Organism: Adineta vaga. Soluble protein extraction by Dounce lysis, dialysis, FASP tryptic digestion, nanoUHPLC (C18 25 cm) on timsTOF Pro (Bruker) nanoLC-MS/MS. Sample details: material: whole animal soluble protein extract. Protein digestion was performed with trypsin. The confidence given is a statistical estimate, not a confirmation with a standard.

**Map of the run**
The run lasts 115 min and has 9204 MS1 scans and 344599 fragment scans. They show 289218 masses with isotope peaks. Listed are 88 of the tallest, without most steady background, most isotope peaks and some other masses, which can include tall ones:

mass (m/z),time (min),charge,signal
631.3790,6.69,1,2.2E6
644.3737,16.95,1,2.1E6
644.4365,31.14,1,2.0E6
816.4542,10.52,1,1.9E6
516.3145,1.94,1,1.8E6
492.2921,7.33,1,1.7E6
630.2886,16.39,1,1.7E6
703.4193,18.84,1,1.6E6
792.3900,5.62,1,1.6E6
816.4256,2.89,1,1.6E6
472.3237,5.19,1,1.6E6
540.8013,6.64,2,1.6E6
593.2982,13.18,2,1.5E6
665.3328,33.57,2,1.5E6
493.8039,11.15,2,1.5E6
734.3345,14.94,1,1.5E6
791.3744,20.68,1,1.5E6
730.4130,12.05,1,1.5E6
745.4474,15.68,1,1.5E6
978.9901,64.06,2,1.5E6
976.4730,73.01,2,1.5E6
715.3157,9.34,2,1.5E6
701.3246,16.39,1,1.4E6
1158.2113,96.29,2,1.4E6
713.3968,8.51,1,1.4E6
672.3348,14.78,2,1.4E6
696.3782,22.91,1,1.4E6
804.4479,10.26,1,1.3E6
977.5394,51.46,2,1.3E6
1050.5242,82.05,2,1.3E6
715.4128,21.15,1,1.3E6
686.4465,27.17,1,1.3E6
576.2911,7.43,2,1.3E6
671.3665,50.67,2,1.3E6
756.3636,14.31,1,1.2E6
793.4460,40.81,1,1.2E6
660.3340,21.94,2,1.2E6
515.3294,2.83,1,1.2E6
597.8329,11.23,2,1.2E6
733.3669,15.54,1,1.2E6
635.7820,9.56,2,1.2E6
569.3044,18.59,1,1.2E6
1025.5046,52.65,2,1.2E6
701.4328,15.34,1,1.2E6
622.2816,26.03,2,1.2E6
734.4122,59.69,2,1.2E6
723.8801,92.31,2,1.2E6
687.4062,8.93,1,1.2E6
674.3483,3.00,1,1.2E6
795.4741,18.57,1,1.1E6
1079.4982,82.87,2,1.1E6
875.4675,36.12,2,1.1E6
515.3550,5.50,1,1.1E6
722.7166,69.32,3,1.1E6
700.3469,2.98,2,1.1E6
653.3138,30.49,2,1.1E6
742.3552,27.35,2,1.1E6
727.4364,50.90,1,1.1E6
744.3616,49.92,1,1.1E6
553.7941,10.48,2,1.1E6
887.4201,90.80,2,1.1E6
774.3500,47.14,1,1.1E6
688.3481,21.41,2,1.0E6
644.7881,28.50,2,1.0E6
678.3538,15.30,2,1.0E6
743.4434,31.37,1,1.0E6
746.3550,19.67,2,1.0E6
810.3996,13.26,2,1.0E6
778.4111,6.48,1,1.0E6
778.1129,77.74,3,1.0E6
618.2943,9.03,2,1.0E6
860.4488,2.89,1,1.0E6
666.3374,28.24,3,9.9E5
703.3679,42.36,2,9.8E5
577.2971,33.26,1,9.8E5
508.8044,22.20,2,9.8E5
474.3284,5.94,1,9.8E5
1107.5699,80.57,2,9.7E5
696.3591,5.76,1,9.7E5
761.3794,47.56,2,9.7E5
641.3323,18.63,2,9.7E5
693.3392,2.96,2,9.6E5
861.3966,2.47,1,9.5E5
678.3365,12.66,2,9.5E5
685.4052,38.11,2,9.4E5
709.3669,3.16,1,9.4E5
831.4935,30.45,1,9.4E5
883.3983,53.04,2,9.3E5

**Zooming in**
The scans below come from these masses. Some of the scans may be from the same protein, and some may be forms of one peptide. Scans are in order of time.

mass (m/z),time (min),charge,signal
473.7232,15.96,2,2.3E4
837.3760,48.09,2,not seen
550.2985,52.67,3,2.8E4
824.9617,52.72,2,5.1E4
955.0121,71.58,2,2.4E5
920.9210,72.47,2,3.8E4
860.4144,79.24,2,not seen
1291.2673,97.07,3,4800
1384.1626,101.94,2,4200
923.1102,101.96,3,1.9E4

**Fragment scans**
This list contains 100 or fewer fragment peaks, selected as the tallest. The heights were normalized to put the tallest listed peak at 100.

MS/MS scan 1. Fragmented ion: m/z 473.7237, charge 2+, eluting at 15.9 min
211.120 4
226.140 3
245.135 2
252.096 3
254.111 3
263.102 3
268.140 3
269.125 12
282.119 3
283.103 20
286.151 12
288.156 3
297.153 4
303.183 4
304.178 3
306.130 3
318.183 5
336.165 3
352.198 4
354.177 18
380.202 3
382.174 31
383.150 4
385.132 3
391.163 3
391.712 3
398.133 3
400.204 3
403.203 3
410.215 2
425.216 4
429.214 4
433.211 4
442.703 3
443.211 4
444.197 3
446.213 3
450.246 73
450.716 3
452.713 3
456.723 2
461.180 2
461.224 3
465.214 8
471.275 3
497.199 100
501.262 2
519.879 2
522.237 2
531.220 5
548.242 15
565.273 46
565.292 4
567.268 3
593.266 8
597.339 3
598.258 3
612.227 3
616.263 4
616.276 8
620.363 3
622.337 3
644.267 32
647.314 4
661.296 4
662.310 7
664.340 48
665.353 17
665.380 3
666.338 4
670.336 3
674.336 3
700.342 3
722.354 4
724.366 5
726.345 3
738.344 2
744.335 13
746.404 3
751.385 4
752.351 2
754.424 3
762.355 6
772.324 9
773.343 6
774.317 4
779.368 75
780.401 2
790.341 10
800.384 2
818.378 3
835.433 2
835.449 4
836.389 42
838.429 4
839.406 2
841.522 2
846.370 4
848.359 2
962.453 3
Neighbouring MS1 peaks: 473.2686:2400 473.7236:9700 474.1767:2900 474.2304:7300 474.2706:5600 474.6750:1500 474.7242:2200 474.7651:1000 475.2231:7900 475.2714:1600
What each peak is: nothing assigned
Assignment: no confident match

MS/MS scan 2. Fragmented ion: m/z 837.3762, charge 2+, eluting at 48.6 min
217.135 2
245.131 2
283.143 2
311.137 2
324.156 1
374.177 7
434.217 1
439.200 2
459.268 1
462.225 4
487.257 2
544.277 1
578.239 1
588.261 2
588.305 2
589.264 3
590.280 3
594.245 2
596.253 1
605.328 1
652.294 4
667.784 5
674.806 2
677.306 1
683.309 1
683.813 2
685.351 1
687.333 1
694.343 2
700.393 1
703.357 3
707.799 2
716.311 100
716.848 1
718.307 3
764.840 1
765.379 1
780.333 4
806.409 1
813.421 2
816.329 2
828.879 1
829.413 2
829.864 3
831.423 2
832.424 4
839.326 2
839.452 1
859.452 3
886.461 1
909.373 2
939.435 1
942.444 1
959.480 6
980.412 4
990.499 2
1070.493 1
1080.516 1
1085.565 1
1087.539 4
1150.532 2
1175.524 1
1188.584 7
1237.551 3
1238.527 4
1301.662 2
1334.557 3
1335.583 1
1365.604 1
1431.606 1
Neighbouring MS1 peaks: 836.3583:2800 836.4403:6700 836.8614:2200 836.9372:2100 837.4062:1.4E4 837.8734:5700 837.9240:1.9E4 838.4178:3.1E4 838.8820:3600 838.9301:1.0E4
What each peak is:
y3: 434.217
y4: 594.245
y5: 780.333
y6: 909.373
y7: 980.412
y10: 1334.557
y10(2+): 667.784
y11: 1431.606
y11(2+): 716.311
b6: 694.343
b7: 765.379
b9: 1080.516
y11-NH3(2+): 707.799
b6-NH3: 677.306
internal PPE: 324.156
internal PPEQAE: 652.294
Assignment: ELPPEQAEWC(cam)MQR (confident, 99%)
Protein: Uncharacterized protein (XAT740_LOCUS13639, A0A814HG20, Adineta ricciae)
Likely also present: MLEITQQQIQDAEK/2 at m/z 837.92, with b2 245.131, b3 374.177, b4 487.257, b5 588.305, y5 590.280, y7 831.423, y8 959.480, b9 1085.565, y9 1087.539, y10 1188.584, y11 1301.662

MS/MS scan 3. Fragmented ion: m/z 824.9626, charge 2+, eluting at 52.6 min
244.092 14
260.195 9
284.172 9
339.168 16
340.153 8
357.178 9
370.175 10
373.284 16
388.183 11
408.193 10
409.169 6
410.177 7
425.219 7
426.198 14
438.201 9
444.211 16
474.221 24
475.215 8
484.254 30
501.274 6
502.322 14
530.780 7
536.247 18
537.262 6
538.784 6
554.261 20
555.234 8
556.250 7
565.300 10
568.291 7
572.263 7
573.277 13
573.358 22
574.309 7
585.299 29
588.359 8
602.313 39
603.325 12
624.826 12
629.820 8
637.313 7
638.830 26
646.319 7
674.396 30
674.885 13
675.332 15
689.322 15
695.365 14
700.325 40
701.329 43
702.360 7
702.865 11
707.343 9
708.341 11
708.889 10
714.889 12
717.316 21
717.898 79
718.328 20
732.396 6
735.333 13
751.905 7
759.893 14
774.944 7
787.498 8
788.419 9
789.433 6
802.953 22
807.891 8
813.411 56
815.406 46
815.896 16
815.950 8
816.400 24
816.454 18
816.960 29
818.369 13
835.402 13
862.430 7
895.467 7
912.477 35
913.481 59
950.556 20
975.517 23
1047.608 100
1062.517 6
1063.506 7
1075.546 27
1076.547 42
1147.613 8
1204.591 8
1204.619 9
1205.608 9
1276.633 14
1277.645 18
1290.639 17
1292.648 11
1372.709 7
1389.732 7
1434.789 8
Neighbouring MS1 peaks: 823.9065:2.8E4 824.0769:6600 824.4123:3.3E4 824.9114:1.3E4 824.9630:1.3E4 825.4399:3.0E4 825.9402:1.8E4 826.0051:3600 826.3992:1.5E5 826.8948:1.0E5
What each peak is:
y2: 260.195
y3: 373.284
y4: 502.322
y5: 573.358
y6: 674.396
y7: 787.498
y8: 950.556
y9: 1047.608
y10(2+): 588.359
y13: 1434.789
y13(2+): 717.898
b5: 474.221
b6: 602.313
b8: 862.430
b9: 975.517
b10: 1076.547
b10(2+): 538.784
b11: 1147.613
b11(2+): 574.309
b12: 1276.633
b12(2+): 638.830
b13: 1389.732
b13(2+): 695.365
b14(2+): 751.905
y13-H2O(2+): 708.889
b6-NH3: 585.299
b11-H2O(2+): 565.300
b12-H2O(2+): 629.820
b13-NH3: 1372.709
p-H2O(2+): 815.950
p-NH3(2+): 816.454
internal SGDK: 388.183
internal PYITAE: 675.332
p-NH3(2+) isotope: 816.960
b12 isotope: 1277.645
Assignment: TLSGDKPYITAELLK (confident, 99%)
Protein: Uncharacterized protein (XAT740_LOCUS13639, A0A814HG20, Adineta ricciae)
Likely also present: ENLSQYVIDTAEHK/2 at m/z 823.91, with b2 244.092, y2 284.172, b3 357.178, b4 444.211, y4 484.254, y6 700.325, b6 735.333, y7 813.411, y8 912.477, b9 1062.517, y9 1075.546, y11 1290.639

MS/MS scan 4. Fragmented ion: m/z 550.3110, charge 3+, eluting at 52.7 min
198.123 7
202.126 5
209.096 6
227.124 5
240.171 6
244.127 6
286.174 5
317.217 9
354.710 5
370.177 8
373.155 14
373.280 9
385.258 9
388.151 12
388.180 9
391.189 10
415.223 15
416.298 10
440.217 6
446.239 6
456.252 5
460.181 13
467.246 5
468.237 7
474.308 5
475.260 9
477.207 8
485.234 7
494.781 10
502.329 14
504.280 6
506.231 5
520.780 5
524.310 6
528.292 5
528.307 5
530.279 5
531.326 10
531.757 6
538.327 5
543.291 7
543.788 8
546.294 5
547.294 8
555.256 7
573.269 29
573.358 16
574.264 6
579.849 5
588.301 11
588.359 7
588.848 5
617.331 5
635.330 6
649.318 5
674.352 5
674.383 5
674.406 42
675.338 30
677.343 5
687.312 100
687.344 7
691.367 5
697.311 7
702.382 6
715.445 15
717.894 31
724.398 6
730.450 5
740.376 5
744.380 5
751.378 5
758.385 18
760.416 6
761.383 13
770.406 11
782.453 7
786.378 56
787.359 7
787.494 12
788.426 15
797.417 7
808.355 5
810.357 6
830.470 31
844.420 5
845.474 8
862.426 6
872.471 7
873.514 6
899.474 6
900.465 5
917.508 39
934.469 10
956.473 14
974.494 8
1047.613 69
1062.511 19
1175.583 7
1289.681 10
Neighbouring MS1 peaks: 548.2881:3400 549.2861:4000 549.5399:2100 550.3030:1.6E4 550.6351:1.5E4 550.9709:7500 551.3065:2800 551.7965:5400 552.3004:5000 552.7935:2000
Same neutral mass as scan 3, in a different charge state and at about the same time. Recurring here: scan 3's y3, y4, y5, y6, y7, y9, y10(2+) and y13(2+).
What each peak is:
y3: 373.280
y4: 502.329
y5: 573.358
y6: 674.406
y7: 787.494
y9: 1047.613
y9(2+): 524.310
y10(2+): 588.359
y12(2+): 674.383
y13(2+): 717.894
b8: 862.426
y10-NH3(2+): 579.849
b8-H2O: 844.420
b10-NH3(2+): 530.279
internal ITA: 286.174
internal SGDK: 388.180
internal ITAE: 415.223
internal PYITA: 546.294
internal PYITAE: 675.338
Assignment: TLSGDKPYITAELLK (confident, 99%)
Protein: Uncharacterized protein (XAT740_LOCUS13639, A0A814HG20, Adineta ricciae)

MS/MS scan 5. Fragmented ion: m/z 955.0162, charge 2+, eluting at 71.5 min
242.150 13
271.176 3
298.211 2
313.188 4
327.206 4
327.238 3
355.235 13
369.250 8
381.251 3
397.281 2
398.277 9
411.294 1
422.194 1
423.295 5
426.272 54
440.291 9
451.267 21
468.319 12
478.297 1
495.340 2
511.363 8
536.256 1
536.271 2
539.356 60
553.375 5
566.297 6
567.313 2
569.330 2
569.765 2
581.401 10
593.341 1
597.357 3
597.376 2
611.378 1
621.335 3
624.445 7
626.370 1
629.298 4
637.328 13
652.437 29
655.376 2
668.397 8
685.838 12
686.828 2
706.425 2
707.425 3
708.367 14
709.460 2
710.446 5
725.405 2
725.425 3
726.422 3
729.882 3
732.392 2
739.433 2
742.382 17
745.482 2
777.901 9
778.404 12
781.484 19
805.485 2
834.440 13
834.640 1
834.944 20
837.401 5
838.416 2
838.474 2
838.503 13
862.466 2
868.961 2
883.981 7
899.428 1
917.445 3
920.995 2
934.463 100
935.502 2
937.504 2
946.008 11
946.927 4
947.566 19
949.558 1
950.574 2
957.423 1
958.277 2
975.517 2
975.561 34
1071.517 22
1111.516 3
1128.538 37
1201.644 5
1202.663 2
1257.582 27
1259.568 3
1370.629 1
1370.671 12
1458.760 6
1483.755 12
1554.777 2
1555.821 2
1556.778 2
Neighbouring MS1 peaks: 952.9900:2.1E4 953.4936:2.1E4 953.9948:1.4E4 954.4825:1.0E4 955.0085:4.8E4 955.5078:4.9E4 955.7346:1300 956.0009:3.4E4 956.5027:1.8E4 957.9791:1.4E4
What each peak is: nothing assigned
Assignment: none found

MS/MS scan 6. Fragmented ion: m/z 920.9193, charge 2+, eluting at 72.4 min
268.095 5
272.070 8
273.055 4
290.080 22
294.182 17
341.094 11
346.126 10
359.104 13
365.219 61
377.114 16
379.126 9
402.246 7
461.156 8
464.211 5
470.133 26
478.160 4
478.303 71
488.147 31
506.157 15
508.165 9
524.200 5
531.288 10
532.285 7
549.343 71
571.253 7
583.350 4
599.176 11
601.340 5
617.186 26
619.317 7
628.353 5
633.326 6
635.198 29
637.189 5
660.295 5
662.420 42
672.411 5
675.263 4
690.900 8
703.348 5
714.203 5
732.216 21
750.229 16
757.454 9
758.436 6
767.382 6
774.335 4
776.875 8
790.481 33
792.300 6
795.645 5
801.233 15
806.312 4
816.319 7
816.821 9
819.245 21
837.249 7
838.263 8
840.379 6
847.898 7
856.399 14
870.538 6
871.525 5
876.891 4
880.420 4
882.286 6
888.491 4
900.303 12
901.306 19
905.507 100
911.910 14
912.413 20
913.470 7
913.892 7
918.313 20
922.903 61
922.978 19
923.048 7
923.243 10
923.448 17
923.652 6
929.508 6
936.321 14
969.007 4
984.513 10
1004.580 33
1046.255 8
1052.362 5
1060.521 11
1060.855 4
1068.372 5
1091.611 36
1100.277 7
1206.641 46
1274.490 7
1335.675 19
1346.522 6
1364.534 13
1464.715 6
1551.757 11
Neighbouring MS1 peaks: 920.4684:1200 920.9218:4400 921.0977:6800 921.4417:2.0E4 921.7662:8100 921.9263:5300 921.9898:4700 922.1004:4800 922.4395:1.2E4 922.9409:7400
What each peak is:
y2: 294.182
y3: 365.219
y4: 478.303
y5: 549.343
y6: 662.420
y7: 790.481
y8: 905.507
y9: 1004.580
y10: 1091.611
y11: 1206.641
y12: 1335.675
y13: 1464.715
y14: 1551.757
y15(2+): 856.399
b2: 290.080
b3: 377.114
b4: 506.157
b5: 635.198
b6: 750.229
b7: 837.249
b8: 936.321
y8-NH3: 888.491
y14-H2O(2+): 767.382
y15-NH3(2+): 847.898
b2-H2O: 272.070
b3-H2O: 359.104
b4-H2O: 488.147
b5-H2O: 617.186
b6-H2O: 732.216
b7-H2O: 819.245
b8-H2O: 918.313
b11-H2O: 1274.490
b12-NH3: 1346.522
a4: 478.160
p-H2O(2+): 911.910
p-NH3(2+): 912.413
internal SEE: 346.126
internal SEED: 461.156
Assignment: EC(cam)SEEDSVDQLALAFK (confident, 99%)
Protein: Uncharacterized protein (XAT740_LOCUS13639, A0A814HG20, Adineta ricciae)

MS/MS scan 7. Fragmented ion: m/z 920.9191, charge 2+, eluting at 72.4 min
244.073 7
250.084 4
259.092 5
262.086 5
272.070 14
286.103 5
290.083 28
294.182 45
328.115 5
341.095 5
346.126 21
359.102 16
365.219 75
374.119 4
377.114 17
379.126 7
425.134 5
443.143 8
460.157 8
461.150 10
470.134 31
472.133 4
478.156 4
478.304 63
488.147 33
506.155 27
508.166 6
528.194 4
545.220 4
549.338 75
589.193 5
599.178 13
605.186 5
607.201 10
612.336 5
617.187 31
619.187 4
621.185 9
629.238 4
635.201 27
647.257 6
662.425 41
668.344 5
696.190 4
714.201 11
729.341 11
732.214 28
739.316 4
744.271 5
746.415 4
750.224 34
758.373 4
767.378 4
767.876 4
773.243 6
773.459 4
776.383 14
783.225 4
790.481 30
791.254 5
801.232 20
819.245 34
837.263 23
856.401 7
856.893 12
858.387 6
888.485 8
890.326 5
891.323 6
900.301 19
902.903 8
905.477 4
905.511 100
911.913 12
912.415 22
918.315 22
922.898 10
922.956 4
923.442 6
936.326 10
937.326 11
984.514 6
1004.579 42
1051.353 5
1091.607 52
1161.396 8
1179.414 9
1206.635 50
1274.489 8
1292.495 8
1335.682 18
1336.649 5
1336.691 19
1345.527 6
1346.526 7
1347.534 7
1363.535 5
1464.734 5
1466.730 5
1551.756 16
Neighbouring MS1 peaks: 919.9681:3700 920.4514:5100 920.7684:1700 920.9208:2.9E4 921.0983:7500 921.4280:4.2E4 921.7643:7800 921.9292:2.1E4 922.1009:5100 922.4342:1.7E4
The same precursor as scan 6 and at about the same time. The peaks in common include scan 6's y8, y9, y10, y11, y12, y13, y14 and y15(2+).
What each peak is:
y2: 294.182
y3: 365.219
y4: 478.304
y5: 549.338
y6: 662.425
y7: 790.481
y8: 905.511
y9: 1004.579
y10: 1091.607
y11: 1206.635
y12: 1335.682
y12(2+): 668.344
y13: 1464.734
y14: 1551.756
y14(2+): 776.383
y15(2+): 856.401
b2: 290.083
b3: 377.114
b4: 506.155
b5: 635.201
b6: 750.224
b7: 837.263
b8: 936.326
b9: 1051.353
b10: 1179.414
b11: 1292.495
b12: 1363.535
y7-NH3: 773.459
y8-NH3: 888.485
y14-H2O(2+): 767.378
y14-NH3(2+): 767.876
b2-H2O: 272.070
b3-H2O: 359.102
b4-H2O: 488.147
b5-H2O: 617.187
b6-H2O: 732.214
b7-H2O: 819.245
b8-H2O: 918.315
b10-H2O: 1161.396
b11-H2O: 1274.489
b12-H2O: 1345.527
a2: 262.086
a5: 607.201
p-H2O(2+): 911.913
p-NH3(2+): 912.415
internal EE: 259.092
internal SEE-H2O: 328.115
internal SEE: 346.126
internal EED: 374.119
internal SEED: 461.150
b8 isotope: 937.326
y12 isotope: 1336.691
b12-H2O isotope: 1346.526
b12-H2O 2nd isotope: 1347.534
Assignment: EC(cam)SEEDSVDQLALAFK (confident, 99%)
Protein: Uncharacterized protein (XAT740_LOCUS13639, A0A814HG20, Adineta ricciae)

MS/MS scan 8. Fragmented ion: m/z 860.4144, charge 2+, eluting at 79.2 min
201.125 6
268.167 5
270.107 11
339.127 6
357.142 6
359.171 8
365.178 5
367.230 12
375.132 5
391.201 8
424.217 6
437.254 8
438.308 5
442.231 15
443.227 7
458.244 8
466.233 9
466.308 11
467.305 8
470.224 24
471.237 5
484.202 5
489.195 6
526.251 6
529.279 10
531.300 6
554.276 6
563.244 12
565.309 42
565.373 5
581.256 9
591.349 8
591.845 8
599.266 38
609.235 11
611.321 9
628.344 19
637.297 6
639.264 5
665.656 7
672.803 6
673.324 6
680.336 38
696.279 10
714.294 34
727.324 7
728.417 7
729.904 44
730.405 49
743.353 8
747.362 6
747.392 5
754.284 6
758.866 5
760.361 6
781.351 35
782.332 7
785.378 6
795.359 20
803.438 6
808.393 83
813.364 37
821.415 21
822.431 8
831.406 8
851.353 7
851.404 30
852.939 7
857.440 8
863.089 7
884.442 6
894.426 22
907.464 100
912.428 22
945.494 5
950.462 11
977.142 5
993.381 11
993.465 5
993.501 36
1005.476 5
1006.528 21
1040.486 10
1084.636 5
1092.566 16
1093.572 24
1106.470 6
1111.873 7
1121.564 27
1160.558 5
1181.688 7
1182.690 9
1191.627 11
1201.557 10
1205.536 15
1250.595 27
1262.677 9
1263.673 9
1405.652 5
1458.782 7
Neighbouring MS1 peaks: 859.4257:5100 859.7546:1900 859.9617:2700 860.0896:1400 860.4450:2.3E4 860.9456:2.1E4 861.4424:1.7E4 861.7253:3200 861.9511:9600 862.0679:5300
What each peak is: nothing assigned
Assignment: unassigned

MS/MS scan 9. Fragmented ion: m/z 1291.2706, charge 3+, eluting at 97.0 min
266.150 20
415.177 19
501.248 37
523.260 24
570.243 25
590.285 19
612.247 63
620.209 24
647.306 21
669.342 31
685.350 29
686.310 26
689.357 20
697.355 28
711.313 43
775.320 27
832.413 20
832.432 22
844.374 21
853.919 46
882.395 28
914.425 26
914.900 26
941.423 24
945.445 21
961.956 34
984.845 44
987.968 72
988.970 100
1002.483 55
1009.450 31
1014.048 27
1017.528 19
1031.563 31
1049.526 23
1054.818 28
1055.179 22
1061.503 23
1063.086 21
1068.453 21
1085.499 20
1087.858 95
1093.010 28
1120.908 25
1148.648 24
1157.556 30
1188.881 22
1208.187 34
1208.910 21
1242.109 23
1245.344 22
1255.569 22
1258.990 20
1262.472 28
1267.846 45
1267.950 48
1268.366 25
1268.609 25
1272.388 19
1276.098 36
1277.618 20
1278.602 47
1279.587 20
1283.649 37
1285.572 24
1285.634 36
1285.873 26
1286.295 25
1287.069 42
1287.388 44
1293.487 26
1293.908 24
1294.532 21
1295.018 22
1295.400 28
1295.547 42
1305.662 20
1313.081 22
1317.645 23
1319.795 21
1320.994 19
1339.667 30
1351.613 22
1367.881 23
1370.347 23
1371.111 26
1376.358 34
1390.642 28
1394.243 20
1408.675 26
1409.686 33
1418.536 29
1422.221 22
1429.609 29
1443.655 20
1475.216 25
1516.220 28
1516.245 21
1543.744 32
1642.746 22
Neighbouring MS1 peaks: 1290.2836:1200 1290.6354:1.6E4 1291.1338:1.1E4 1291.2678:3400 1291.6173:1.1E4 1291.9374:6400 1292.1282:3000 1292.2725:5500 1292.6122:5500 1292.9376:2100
What each peak is: nothing assigned
Assignment: unassigned

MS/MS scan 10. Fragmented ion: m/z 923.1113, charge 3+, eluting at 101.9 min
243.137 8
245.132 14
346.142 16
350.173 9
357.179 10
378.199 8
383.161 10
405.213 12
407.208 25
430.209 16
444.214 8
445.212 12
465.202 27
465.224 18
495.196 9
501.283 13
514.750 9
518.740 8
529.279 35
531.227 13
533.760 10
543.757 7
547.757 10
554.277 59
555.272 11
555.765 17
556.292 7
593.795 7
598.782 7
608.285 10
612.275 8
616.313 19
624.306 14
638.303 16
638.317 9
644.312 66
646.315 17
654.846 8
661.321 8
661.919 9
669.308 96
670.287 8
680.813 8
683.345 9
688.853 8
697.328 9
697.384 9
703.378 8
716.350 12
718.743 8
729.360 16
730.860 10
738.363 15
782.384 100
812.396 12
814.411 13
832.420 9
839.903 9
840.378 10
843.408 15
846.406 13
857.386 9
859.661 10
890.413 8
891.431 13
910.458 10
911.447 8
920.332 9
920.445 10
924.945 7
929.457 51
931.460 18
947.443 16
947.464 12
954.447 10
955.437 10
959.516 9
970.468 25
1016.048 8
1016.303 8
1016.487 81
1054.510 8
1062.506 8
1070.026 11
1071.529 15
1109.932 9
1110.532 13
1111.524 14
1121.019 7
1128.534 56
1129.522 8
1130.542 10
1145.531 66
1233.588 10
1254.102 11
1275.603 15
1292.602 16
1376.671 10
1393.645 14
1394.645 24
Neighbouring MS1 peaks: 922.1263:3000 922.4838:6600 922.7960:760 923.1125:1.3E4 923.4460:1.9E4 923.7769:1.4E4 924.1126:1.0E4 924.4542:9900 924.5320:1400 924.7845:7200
What each peak is:
y3: 407.208
y4: 554.277
y5: 669.308
y6: 782.384
y7: 929.457
y8: 1016.487
y9: 1145.531
y10: 1292.602
y11: 1393.645
y11(2+): 697.328
y18(2+): 1062.506
b2: 245.132
b4: 430.209
b5: 529.279
b6: 644.312
b9: 970.468
b11: 1128.534
b12: 1275.603
y7-H2O: 911.447
y14-H2O(2+): 839.903
y16-H2O(2+): 954.447
b11-H2O: 1110.532
a5: 501.283
a6: 616.313
internal TGFV: 405.213
internal TFES: 465.202
Assignment: IMANVDPTQTGFVTFESFLDFMTR (confident, 99%)
Protein: Uncharacterized protein (XAT740_LOCUS13639, A0A814HG20, Adineta ricciae)

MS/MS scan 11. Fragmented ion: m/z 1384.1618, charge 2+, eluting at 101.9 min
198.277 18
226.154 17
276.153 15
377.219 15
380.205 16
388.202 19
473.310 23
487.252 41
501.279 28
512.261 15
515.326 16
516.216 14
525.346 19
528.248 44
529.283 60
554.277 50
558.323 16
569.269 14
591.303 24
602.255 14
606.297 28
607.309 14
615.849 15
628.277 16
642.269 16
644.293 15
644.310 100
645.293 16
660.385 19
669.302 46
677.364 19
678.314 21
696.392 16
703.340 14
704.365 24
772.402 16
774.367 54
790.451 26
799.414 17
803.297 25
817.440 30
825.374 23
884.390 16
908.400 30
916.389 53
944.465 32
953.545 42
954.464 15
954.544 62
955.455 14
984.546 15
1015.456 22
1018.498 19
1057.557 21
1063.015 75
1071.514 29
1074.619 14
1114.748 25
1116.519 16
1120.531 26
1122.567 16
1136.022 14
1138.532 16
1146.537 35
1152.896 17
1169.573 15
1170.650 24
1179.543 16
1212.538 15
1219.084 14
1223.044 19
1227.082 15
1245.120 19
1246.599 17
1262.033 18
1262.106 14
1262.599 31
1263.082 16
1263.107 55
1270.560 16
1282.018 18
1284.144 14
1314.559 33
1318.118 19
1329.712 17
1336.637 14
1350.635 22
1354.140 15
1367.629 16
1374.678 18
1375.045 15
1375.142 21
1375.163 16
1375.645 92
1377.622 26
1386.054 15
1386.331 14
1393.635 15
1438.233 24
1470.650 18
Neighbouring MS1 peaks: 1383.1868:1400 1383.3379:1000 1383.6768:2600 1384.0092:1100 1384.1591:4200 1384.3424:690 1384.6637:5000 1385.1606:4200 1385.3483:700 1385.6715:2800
The same neutral mass as scan 10, at another charge and at about the same time. Recurring here: scan 10's b5, b6, y4, y5 and y11.
What each peak is:
y4: 554.277
y5: 669.302
y11: 1393.635
y20(2+): 1169.573
y22(2+): 1262.106
b5: 529.283
b6: 644.310
b10: 1071.514
b13: 1374.678
y16-H2O(2+): 954.464
b5-NH3: 512.261
b8-NH3: 825.374
p-H2O(2+): 1375.163
p-NH3(2+): 1375.645
y22(2+) isotope: 1262.599
y22(2+) 2nd isotope: 1263.107
Assignment: IMANVDPTQTGFVTFESFLDFMTR (fairly confident, 90%)
Protein: Uncharacterized protein (XAT740_LOCUS13639, A0A814HG20, Adineta ricciae)

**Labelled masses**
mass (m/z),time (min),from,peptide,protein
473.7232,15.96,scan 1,unassigned,-
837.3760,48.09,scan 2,ELPPEQAEWC(cam)MQR,Uncharacterized protein (A0A814HG20)
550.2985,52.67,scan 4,TLSGDKPYITAELLK,Uncharacterized protein (A0A814HG20)
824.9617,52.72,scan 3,TLSGDKPYITAELLK,Uncharacterized protein (A0A814HG20)
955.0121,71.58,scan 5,unassigned,-
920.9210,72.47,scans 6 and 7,EC(cam)SEEDSVDQLALAFK,Uncharacterized protein (A0A814HG20)
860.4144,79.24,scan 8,unassigned,-
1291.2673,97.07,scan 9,unassigned,-
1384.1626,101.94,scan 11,IMANVDPTQTGFVTFESFLDFMTR,Uncharacterized protein (A0A814HG20)
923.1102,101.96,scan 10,IMANVDPTQTGFVTFESFLDFMTR,Uncharacterized protein (A0A814HG20)

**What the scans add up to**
- Scans 2, 3, 4, 6, 7, 10 and 11: 4 peptides of Uncharacterized protein (XAT740_LOCUS13639, A0A814HG20, Adineta ricciae). These scans cover residues 821-875 and 877-889 of its 918 residues.